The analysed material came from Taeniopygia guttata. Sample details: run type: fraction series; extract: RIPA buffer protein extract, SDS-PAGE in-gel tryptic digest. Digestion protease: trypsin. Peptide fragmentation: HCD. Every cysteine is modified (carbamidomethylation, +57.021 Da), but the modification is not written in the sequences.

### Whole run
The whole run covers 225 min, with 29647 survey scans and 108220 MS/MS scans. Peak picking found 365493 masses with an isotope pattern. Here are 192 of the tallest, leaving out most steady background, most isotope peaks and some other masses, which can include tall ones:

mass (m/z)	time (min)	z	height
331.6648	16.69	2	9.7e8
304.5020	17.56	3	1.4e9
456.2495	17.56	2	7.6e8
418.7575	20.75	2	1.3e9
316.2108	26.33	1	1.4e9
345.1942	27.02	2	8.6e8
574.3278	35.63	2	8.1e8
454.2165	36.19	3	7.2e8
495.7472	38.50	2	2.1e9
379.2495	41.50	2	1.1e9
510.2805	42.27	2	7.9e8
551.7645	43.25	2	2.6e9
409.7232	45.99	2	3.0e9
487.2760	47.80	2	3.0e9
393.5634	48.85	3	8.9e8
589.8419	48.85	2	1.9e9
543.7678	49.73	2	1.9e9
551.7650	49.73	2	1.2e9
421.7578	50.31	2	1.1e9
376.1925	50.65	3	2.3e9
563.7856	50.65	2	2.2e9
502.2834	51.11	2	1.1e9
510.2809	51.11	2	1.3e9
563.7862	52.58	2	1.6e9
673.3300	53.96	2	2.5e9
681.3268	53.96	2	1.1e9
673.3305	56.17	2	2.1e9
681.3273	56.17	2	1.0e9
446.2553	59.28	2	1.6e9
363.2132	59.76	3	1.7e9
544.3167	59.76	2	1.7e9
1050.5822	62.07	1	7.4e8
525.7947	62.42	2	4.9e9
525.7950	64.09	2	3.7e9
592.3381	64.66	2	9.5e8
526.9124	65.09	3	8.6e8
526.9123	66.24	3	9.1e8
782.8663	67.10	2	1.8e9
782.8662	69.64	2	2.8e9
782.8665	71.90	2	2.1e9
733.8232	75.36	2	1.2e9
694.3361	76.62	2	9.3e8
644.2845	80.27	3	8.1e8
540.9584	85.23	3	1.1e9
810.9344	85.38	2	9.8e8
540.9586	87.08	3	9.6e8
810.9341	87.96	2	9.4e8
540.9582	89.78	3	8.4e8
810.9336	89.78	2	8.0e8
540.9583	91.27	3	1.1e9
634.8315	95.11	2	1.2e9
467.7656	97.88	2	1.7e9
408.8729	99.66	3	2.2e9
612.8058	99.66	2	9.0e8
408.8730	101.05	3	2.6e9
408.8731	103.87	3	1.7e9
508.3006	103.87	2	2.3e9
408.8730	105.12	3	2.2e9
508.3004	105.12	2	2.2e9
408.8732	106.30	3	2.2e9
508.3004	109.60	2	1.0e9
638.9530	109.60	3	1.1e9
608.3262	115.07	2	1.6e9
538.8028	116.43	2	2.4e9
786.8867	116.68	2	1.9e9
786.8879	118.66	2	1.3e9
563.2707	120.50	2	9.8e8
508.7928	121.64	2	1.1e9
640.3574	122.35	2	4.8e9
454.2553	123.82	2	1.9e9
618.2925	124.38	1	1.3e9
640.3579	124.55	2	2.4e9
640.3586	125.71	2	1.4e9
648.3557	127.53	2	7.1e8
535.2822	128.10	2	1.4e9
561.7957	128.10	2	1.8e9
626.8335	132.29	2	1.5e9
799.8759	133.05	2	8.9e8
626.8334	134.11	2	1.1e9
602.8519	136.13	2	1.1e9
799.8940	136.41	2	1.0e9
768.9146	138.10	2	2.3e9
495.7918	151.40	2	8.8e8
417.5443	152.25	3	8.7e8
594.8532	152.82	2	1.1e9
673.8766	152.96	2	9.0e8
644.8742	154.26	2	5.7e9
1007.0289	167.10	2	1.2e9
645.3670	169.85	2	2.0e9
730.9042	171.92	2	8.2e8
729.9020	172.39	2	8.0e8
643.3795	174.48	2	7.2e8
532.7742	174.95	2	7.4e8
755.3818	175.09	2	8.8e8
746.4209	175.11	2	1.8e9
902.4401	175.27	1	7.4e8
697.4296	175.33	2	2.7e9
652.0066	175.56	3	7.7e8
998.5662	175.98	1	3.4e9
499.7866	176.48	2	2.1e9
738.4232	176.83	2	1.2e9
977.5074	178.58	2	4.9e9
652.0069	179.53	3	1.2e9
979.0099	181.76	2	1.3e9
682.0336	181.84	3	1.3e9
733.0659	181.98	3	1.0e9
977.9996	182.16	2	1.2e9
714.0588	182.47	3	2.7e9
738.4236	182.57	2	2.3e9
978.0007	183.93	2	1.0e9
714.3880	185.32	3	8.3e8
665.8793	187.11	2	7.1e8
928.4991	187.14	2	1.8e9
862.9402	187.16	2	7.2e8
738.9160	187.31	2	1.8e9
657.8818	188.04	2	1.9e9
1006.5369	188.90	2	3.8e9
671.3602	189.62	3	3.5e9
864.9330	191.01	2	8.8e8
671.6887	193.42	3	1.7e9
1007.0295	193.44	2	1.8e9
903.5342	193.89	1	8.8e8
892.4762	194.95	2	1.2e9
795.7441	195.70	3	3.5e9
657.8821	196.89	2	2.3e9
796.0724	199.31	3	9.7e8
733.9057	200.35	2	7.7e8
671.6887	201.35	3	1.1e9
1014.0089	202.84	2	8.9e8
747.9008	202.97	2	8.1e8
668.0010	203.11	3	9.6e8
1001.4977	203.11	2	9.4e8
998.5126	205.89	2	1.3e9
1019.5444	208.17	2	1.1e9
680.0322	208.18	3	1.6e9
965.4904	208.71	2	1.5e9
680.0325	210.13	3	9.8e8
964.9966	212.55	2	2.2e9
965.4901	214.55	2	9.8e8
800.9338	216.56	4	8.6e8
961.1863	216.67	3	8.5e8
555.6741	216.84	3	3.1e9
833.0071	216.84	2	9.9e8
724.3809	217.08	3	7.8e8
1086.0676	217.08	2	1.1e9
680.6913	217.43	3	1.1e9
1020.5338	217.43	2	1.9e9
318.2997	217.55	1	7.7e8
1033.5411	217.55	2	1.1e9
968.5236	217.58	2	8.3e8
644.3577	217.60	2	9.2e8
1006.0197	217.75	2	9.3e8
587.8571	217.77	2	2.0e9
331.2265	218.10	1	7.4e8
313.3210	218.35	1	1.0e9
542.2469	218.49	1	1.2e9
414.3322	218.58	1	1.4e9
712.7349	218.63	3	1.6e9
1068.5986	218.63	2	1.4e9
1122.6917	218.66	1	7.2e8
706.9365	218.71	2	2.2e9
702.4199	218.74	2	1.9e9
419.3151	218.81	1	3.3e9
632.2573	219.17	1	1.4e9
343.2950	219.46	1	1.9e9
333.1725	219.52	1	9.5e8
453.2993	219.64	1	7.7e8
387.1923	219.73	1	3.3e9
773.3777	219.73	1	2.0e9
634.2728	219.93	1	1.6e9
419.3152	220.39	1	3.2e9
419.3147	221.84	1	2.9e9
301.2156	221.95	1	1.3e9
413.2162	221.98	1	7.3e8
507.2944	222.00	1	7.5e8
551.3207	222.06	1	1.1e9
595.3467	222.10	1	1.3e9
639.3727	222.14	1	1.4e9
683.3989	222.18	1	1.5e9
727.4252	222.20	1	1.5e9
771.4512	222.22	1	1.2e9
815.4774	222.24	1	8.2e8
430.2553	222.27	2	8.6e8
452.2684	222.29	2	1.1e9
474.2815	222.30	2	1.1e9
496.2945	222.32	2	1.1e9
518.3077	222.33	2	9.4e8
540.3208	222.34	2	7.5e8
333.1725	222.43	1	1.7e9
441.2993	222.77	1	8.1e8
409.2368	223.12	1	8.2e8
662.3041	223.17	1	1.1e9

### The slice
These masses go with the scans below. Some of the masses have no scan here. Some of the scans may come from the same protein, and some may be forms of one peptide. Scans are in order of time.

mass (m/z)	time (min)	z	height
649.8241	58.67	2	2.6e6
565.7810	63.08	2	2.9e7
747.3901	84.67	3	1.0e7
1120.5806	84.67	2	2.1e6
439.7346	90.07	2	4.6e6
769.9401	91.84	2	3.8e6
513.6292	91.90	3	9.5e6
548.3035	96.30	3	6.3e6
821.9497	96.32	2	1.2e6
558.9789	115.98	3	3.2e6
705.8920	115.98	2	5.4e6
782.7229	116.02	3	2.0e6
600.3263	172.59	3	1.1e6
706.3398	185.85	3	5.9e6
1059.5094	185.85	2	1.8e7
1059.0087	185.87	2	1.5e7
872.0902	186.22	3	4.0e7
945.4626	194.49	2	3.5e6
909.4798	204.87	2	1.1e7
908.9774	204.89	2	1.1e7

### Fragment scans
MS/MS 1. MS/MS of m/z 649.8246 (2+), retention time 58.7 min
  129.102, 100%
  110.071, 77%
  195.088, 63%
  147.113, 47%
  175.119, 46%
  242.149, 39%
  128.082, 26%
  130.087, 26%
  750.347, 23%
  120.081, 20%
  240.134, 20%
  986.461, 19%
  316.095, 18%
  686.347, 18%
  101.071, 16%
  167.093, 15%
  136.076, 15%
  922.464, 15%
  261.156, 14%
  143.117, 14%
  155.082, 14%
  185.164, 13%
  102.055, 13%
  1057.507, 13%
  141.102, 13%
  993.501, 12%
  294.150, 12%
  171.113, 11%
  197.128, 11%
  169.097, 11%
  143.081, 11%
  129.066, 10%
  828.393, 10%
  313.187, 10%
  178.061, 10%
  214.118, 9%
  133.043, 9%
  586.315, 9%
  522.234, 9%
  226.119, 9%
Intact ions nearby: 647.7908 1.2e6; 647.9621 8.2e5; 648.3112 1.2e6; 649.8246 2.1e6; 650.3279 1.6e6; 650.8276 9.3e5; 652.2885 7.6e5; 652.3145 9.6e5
Ions assigned:
147.113  y1 +K
261.156  y2 +N
828.393  y7
986.461  y9 +SA
1057.507  y10 +A
129.066  b2 +AG
242.149  b3 +I
313.187  b4 +A
129.102  y1-H2O
130.087  y1-NH3
922.464  y9-CH4SO
993.501  y10-CH4SO
101.071  a2
120.081  Imm-F
What it could be:
* AGIASATM[Oxidation]FTANK, near certain

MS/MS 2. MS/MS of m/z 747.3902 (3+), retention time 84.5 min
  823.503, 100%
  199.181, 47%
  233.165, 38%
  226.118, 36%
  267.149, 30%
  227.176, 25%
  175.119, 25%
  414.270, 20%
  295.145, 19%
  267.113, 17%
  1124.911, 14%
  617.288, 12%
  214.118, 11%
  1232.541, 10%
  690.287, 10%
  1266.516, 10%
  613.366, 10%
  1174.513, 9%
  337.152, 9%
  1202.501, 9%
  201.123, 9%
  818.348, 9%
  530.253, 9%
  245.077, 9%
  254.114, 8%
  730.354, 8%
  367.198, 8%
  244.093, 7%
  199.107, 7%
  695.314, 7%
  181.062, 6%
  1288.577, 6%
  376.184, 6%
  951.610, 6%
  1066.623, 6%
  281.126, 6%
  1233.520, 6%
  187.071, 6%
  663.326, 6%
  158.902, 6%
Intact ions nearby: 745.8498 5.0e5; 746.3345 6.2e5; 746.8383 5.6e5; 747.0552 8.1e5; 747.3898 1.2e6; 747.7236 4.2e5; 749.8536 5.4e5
Ions assigned:
414.270  y4
613.366  y6 +AQ
823.503  y8 +PL
295.145  b2 +FF
281.126  b4++ +EH
690.287  b5 +E
818.348  b6 +Q
1174.513  b9 +LNE
267.149  a2
What it could be:
* FFEHEQLNENKPLAQGPLK with an M+1 precursor, very likely
* FFEHEQLNEN[Deamidated]KPLAQGPLK, long shot

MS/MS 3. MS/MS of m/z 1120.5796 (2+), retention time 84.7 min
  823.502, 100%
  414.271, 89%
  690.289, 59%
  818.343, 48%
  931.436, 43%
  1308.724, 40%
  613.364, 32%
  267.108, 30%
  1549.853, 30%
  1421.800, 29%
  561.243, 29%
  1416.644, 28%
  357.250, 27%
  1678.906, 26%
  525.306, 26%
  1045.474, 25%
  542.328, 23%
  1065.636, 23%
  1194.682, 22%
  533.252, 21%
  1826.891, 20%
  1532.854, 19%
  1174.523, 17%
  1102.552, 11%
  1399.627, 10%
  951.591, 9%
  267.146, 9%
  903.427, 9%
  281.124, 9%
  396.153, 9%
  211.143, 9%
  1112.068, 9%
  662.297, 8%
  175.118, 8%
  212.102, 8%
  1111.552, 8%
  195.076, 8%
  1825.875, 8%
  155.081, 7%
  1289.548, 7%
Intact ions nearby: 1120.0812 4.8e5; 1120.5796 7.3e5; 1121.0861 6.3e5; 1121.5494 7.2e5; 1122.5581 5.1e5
Ions assigned:
357.250  y3 +PLK
414.271  y4 +G
542.328  y5 +Q
613.364  y6 +A
823.502  y8 +PL
951.591  y9 +K
1065.636  y10 +N
1194.682  y11 +E
1308.724  y12 +N
1421.800  y13 +L
1549.853  y14 +Q
1678.906  y15 +E
561.243  b4
690.289  b5 +E
818.343  b6 +Q
931.436  b7 +L
1045.474  b8 +N
1174.523  b9 +E
1416.644  b11 +NK
1825.875  b15
525.306  y5-NH3
1532.854  y14-NH3
1399.627  b11-NH3
267.146  a2
533.252  a4
903.427  a7
1111.552  precursor-NH3++
155.081  internal GP
211.143  internal PL
267.108  internal EH
396.153  internal EHE
1826.891  b15 iso1
What it could be:
* FFEHEQLNENKPLAQGPLK with an M+1 precursor, near certain

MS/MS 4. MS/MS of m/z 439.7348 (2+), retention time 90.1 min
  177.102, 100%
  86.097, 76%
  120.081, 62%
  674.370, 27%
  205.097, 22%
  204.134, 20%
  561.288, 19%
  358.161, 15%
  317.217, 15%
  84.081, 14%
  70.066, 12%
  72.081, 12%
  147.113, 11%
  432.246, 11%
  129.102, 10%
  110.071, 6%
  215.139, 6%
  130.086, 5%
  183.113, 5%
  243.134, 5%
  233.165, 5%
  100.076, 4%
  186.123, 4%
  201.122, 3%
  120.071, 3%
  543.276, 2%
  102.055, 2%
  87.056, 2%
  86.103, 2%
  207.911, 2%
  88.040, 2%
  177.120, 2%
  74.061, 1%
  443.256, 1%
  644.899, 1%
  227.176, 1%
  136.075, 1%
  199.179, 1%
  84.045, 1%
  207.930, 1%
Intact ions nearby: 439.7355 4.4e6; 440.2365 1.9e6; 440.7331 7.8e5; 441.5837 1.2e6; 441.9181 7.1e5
Ions assigned:
147.113  y1 +K
204.134  y2 +G
317.217  y3 +L
432.246  y4 +D
561.288  y5 +E
674.370  y6 +L
205.097  b2 +GF
129.102  y1-H2O
130.086  y1-NH3
186.123  y2-H2O
543.276  y5-H2O
177.102  a2
215.139  internal LE-CO
243.134  internal LE
358.161  internal LED
84.045  Imm-E-H2O
84.081  Imm-K-NH3
86.097  Imm-L/I
88.040  Imm-D
102.055  Imm-E
120.081  Imm-F
What it could be:
* GFLEDLGK, near certain

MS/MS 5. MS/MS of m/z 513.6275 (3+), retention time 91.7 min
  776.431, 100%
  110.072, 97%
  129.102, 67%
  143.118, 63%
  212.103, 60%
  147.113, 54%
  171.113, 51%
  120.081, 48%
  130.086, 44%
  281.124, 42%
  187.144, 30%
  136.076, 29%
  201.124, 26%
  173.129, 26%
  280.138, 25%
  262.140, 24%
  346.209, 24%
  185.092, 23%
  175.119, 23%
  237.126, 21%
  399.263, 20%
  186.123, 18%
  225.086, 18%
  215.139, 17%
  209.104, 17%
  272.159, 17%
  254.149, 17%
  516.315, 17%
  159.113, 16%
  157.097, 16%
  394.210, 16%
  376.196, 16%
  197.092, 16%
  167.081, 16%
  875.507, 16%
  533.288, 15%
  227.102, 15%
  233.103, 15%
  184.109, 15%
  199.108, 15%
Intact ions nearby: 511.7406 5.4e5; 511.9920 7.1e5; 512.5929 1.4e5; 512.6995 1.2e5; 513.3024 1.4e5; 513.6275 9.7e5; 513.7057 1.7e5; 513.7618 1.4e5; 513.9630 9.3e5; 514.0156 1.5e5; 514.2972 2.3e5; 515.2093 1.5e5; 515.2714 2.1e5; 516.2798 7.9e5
Ions assigned:
147.113  y1 +K
346.209  y3 +AQ
516.315  y5 +GI
776.431  y7 +PY
875.507  y8 +V
171.113  b2 +LG
272.159  b3 +T
129.102  y1-H2O
130.086  y1-NH3
254.149  b3-H2O
143.118  a2
187.144  internal TI-CO
209.104  internal AH
215.139  internal TI
110.072  Imm-H
136.076  Imm-Y
What it could be:
* LGTIAAHVPYGIAQK, near certain

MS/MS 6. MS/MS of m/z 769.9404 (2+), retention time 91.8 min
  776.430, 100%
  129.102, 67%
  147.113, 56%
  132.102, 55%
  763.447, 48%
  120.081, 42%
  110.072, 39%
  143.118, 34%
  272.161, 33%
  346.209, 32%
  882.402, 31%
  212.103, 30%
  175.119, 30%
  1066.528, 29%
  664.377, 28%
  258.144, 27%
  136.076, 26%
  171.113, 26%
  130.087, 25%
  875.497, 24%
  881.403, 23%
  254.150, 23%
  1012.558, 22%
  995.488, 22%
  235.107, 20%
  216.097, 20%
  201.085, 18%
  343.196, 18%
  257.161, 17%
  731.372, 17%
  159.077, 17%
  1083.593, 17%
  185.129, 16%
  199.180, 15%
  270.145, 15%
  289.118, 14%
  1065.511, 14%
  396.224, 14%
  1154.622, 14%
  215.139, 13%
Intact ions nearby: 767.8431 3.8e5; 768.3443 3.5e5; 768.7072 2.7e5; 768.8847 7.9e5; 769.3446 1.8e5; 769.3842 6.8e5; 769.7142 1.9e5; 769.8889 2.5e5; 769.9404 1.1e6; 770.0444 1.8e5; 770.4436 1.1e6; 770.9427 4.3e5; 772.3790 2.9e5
The same neutral mass as scan 5, in a different charge state and at about the same time. The peaks in common include that scan's b2, b3, y1, y3, y7 and y8.
Ions assigned:
147.113  y1 +K
346.209  y3 +AQ
776.430  y7
875.497  y8 +V
1012.558  y9 +H
1083.593  y10 +A
1154.622  y11 +A
171.113  b2 +LG
272.161  b3 +T
664.377  b7
763.447  b8 +V
129.102  y1-H2O
130.087  y1-NH3
257.161  y2-H2O
258.144  y2-NH3
254.150  b3-H2O
143.118  a2
159.077  internal GT
185.129  internal IA
215.139  internal TI
343.196  internal GTIA
110.072  Imm-H
136.076  Imm-Y
What it could be:
* LGTIAAHVPYGIAQK, near certain

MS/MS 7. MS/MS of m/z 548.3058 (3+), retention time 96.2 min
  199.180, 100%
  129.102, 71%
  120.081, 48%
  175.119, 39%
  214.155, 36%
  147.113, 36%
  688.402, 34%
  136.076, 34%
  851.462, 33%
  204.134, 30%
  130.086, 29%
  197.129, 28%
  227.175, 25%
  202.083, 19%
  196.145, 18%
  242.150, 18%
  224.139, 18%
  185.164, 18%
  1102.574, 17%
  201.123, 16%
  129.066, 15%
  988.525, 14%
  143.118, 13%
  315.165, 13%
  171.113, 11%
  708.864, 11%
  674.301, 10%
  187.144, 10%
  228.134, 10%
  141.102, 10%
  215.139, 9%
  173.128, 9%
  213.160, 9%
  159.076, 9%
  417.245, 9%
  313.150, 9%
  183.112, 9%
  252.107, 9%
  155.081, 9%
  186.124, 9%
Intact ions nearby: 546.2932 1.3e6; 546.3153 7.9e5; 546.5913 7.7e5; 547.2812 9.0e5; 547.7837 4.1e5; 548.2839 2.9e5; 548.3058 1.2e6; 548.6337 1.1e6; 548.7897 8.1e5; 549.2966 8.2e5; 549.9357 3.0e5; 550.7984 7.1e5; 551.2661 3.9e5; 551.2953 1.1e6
Ions assigned:
175.119  y1 +R
417.245  y3 +IE
688.402  y6 +GLT
851.462  y7 +Y
988.525  y8 +H
1102.574  y9 +N
708.864  y12++ +NSI
227.175  b2 +LI
199.180  a2
315.165  internal INS
136.076  Imm-Y
What it could be:
* LINSINHYGLTIER, very likely

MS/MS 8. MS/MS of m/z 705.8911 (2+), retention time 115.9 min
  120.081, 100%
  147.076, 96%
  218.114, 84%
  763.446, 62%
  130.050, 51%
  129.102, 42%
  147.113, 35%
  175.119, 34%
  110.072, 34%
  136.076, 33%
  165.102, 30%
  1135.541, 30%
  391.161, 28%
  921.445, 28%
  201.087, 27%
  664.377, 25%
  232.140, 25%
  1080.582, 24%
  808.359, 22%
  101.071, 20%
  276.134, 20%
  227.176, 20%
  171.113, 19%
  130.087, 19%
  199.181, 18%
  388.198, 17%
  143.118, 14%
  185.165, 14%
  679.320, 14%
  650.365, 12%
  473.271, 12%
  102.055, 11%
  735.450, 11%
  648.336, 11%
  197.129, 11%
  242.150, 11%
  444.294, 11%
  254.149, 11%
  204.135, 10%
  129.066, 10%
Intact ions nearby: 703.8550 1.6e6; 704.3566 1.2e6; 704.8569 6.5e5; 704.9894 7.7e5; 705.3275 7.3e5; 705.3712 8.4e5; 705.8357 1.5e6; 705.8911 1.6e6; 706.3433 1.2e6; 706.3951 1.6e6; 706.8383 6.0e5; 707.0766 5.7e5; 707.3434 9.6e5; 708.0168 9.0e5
Relative to scan 5, this peptide measures about 128.09 Da lighter. The peaks in common include scan 5's b2. Moved by the same mass: scan 5's y3 to 218.114 (y2 here), y7 to 648.336 (y6 here).
Ions assigned:
147.076  y1 +Q
218.114  y2 +A
648.336  y6
171.113  b2 +LG
664.377  b7
763.446  b8 +V
1080.582  b11 +PYG
129.066  y1-H2O
130.050  y1-NH3
201.087  y2-NH3
254.149  b3-H2O
143.118  a2
735.450  a8
197.129  internal VP
242.150  internal GIA
101.071  Imm-Q
110.072  Imm-H
136.076  Imm-Y
What it could be:
* LGTIAAHVPYGIAQ, very likely

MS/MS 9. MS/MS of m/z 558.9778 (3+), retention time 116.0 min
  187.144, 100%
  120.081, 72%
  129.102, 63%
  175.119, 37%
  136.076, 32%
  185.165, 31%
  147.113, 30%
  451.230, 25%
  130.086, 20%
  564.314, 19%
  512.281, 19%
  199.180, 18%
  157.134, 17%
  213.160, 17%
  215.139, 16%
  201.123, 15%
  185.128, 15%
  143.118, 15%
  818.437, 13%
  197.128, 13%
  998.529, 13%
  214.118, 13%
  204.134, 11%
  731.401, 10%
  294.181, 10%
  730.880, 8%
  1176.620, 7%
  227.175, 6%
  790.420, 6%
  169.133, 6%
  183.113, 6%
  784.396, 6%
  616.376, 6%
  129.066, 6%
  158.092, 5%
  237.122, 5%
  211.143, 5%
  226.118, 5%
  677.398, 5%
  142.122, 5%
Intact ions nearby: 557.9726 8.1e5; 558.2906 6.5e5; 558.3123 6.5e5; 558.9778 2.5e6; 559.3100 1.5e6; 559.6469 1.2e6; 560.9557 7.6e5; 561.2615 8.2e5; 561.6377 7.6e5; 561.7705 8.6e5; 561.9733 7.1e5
Ions assigned:
175.119  y1 +R
451.230  y3 +FE
226.118  y3++
564.314  y4 +I
677.398  y5 +L
1176.620  y10
215.139  b2 +TI
998.529  b9
158.092  y1-NH3
197.128  b2-H2O
187.144  a2
183.113  internal LS-H2O
199.180  internal LI-CO
201.123  internal LS
211.143  internal PL
227.175  internal LI
120.081  Imm-F
What it could be:
* TIQRPLSSDLIFER, very likely

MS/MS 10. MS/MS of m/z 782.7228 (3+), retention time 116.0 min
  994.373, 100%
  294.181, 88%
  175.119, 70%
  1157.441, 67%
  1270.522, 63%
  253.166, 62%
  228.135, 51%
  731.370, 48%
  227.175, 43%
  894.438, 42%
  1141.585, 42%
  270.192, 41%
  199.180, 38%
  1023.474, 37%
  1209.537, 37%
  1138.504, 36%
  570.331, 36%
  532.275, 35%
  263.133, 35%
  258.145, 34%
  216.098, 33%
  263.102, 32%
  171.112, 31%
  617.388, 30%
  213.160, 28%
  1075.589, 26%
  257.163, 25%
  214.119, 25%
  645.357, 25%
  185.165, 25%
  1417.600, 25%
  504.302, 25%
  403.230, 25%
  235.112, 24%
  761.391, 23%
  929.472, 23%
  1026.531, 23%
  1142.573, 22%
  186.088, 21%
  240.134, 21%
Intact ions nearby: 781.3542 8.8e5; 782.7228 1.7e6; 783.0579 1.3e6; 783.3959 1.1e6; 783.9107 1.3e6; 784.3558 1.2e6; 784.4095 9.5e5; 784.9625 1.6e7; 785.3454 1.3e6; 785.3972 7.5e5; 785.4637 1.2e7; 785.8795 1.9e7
Ions assigned:
403.230  y4
532.275  y5 +E
645.357  y6 +I
929.472  y8 +FH
270.192  b2 +IR
504.302  b4 +PH
617.388  b5 +I
1141.585  b9
257.163  y2-H2O
258.145  y2-NH3
1417.600  y12-NH3
253.166  b2-NH3
175.119  b3-H2O++
What it could be:
* IRPHIFFDDQM[Oxidation]FHIEGAQK with an M+1 precursor, very likely

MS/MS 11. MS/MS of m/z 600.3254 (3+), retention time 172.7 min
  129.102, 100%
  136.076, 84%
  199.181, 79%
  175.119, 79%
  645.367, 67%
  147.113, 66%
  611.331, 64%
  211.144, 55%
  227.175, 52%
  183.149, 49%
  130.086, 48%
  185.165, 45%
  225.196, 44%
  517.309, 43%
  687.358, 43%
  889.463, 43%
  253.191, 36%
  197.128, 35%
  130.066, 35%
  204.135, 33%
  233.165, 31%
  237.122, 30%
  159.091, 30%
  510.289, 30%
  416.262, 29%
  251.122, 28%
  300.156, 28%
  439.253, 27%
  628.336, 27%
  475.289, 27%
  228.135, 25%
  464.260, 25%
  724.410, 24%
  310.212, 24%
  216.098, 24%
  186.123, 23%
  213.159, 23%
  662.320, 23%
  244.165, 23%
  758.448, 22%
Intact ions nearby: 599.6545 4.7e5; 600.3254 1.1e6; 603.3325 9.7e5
Ions assigned:
175.119  y1 +R
416.262  y4 +GLA
517.309  y5 +T
645.367  y6 +Q
758.448  y7 +I
464.260  b4
611.331  b5 +F
724.410  b6 +I
628.336  y6-NH3
300.156  internal IAD
What it could be:
* HNVLFIADEIQTGLAR with an M+2 precursor, near certain

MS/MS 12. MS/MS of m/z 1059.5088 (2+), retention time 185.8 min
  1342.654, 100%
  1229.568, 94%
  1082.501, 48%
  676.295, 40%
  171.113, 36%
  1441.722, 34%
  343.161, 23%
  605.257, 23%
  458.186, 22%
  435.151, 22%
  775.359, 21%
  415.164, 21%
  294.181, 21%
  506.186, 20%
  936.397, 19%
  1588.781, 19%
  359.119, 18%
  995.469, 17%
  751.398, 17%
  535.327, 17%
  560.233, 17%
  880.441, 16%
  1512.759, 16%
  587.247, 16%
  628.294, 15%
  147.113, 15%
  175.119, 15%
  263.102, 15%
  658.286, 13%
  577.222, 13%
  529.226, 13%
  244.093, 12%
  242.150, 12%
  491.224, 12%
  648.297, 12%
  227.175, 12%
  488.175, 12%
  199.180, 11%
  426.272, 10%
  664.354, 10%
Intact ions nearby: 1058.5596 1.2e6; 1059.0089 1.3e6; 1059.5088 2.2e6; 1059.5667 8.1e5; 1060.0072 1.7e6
Ions assigned:
147.113  y1 +K
294.181  y2 +F
535.327  y4 +QI
751.398  y6 +SE
880.441  y7 +E
995.469  y8 +D
1082.501  y9 +S
1229.568  y10 +F
1342.654  y11 +I
1441.722  y12 +V
1512.759  y13 +A
171.113  b2 +VA
605.257  b6
676.295  b7 +A
775.359  b8 +V
587.247  b6-H2O
658.286  b7-H2O
648.297  a7
242.150  internal QI
244.093  internal GDA
263.102  internal FD
343.161  internal GDAV
359.119  internal DGDA
435.151  internal FDGD
What it could be:
* VAFDGDAVIFSDESEQIFK with an M+1 precursor, near certain

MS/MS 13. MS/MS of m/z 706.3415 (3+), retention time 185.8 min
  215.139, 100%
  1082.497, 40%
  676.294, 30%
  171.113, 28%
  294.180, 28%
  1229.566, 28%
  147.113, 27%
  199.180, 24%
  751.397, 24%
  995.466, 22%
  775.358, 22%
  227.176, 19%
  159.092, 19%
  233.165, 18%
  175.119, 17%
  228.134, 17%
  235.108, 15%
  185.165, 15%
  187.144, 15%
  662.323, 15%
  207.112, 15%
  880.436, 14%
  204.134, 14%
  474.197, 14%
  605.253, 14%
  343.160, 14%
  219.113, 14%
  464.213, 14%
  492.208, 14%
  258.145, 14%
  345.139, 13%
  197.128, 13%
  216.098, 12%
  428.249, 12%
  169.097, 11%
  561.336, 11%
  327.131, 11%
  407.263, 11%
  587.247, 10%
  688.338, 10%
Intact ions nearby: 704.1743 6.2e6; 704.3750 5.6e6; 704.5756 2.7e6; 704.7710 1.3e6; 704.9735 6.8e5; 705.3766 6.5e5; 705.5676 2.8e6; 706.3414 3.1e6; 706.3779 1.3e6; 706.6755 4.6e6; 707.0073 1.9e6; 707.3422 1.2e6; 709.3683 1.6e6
Ions assigned:
147.113  y1 +K
294.180  y2 +F
407.263  y3 +I
204.134  y3++
751.397  y6 +SEQ
880.436  y7 +E
995.466  y8 +D
1082.497  y9 +S
1229.566  y10 +F
171.113  b2 +VA
605.253  b6
676.294  b7 +A
775.358  b8 +V
587.247  b6-H2O
207.112  internal FS-CO
219.113  internal AF
235.108  internal FS
327.131  internal SEQ-H2O
343.160  internal GDAV
345.139  internal SEQ
What it could be:
* VAFDGDAVIFSDESEQIFK, near certain

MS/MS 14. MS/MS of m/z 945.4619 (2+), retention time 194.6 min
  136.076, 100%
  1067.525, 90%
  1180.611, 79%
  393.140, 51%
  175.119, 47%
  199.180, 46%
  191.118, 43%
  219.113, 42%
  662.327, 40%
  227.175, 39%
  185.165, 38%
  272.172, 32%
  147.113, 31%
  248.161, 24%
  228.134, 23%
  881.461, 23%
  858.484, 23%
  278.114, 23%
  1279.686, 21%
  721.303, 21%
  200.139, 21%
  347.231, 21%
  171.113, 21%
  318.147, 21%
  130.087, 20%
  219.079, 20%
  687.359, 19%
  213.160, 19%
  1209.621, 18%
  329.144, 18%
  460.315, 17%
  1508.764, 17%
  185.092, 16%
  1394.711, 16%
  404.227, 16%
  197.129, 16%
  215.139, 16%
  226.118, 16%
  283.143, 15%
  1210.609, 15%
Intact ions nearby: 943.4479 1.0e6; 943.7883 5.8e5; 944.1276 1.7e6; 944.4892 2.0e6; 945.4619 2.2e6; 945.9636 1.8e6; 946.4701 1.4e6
Ions assigned:
147.113  y1 +K
248.161  y2 +T
347.231  y3 +V
460.315  y4 +L
881.461  y7 +YEE
1067.525  y9 +GE
1180.611  y10 +L
1279.686  y11 +V
1394.711  y12 +D
1508.764  y13 +N
219.113  b2 +AF
130.087  y1-NH3
191.118  a2
171.113  internal LG
185.165  internal VL-CO
213.160  internal VL
278.114  internal YN
329.144  internal NDV
393.140  internal YND
136.076  Imm-Y
What it could be:
* AFYNDVLGEYEELVTK, near certain

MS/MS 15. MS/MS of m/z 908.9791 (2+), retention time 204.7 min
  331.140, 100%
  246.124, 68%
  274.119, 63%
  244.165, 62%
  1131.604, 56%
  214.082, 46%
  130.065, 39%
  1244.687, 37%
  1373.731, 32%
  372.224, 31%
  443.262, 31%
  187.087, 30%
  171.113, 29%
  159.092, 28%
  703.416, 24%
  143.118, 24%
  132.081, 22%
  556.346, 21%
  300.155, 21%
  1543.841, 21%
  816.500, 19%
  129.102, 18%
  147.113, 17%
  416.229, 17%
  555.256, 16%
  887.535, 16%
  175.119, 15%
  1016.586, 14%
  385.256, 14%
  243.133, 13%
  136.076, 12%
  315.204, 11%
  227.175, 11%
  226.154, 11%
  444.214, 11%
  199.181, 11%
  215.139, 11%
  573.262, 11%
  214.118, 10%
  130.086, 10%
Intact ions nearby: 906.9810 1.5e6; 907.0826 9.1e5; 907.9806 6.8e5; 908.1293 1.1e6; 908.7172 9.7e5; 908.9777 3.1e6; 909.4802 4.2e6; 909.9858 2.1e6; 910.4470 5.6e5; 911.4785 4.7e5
Ions assigned:
147.113  y1 +K
244.165  y2 +P
315.204  y3 +A
372.224  y4 +G
443.262  y5 +A
556.346  y6 +L
703.416  y7 +F
816.500  y8 +L
887.535  y9 +A
1016.586  y10 +E
1131.604  y11 +D
1244.687  y12 +I
1373.731  y13 +E
1543.841  y15 +GL
274.119  b2 +SW
331.140  b3 +G
573.262  b5 +LE
129.102  y1-H2O
130.086  y1-NH3
226.154  y2-H2O
555.256  b5-H2O
246.124  a2
143.118  internal GL-CO
171.113  internal GL
215.139  internal LE-CO
243.133  internal LE
300.155  internal GLE
159.092  Imm-W
What it could be:
* SWGLEIDEALFLAGAPK, near certain

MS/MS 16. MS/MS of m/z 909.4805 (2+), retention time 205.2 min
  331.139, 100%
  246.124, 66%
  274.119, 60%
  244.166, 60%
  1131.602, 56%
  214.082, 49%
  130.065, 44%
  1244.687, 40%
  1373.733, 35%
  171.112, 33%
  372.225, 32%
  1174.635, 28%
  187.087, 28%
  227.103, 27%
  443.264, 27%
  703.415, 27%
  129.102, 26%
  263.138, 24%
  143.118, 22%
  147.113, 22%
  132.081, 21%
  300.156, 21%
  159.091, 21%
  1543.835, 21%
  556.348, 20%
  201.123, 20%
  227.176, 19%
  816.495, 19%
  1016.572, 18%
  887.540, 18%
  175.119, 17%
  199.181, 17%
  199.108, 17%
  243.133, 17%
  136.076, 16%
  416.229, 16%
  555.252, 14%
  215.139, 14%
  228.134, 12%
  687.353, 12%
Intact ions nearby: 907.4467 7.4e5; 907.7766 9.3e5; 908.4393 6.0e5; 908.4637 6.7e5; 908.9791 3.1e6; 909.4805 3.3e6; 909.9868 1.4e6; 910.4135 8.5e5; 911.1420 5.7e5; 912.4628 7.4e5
Ions assigned:
147.113  y1 +K
244.166  y2 +P
372.225  y4 +GA
443.264  y5 +A
556.348  y6 +L
703.415  y7 +F
816.495  y8 +L
887.540  y9 +A
1016.572  y10 +E
1131.602  y11 +D
1244.687  y12 +I
1373.733  y13 +E
1543.835  y15 +GL
274.119  b2 +SW
331.139  b3 +G
129.102  y1-H2O
555.252  b5-H2O
246.124  a2
143.118  internal GL-CO
171.112  internal GL
215.139  internal LE-CO
243.133  internal LE
300.156  internal GLE
159.091  Imm-W
What it could be:
* SWGLEIDEALFLAGAPK with an M+1 precursor, near certain

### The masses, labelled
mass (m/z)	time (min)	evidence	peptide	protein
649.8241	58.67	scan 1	AGIASATM[Oxidation]FTANK	5'-nucleotidase, cytosolic IB (H0ZSC4)
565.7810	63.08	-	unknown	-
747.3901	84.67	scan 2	FFEHEQLNENKPLAQGPLK with an M+1 precursor	5'-nucleotidase, cytosolic IB (H0ZSC4)
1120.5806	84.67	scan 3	FFEHEQLNENKPLAQGPLK with an M+1 precursor	5'-nucleotidase, cytosolic IB (H0ZSC4)
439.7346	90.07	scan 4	GFLEDLGK	5'-nucleotidase, cytosolic IB (H0ZSC4)
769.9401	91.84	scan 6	LGTIAAHVPYGIAQK	5'-nucleotidase, cytosolic IB (H0ZSC4)
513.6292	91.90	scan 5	LGTIAAHVPYGIAQK	5'-nucleotidase, cytosolic IB (H0ZSC4)
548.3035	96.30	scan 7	LINSINHYGLTIER	5'-nucleotidase, cytosolic IB (H0ZSC4)
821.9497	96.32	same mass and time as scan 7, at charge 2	LINSINHYGLTIER	5'-nucleotidase, cytosolic IB (H0ZSC4)
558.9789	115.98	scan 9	TIQRPLSSDLIFER	OAT
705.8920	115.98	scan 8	LGTIAAHVPYGIAQ	5'-nucleotidase, cytosolic IB (H0ZSC4)
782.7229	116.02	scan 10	IRPHIFFDDQM[Oxidation]FHIEGAQK with an M+1 precursor	5'-nucleotidase, cytosolic IB (H0ZSC4)
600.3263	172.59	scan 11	HNVLFIADEIQTGLAR with an M+2 precursor	OAT
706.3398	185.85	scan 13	VAFDGDAVIFSDESEQIFK	5'-nucleotidase, cytosolic IB (H0ZSC4)
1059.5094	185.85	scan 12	VAFDGDAVIFSDESEQIFK with an M+1 precursor	5'-nucleotidase, cytosolic IB (H0ZSC4)
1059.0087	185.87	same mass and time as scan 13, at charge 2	VAFDGDAVIFSDESEQIFK	5'-nucleotidase, cytosolic IB (H0ZSC4)
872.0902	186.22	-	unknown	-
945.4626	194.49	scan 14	AFYNDVLGEYEELVTK	OAT
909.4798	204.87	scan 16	SWGLEIDEALFLAGAPK with an M+1 precursor	5'-nucleotidase, cytosolic IB (H0ZSC4)
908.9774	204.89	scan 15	SWGLEIDEALFLAGAPK	5'-nucleotidase, cytosolic IB (H0ZSC4)

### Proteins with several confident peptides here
- Scans 1, 2, 3, 4, 5, 6, 7, 8, 10, 12, 13, 15 and 16: 9 peptides of 5'-nucleotidase, cytosolic IB (LOC100224575, H0ZSC4). These scans cover residues 136-149, 184-196, 207-225, 232-258, 297-313 and 320-353 of its 358 residues.
- Scans 9, 11 and 14: 3 peptides of Ornithine aminotransferase (OAT, H0ZMG5). These scans cover residues 33-46, 114-129 and 256-271 of its 439 residues.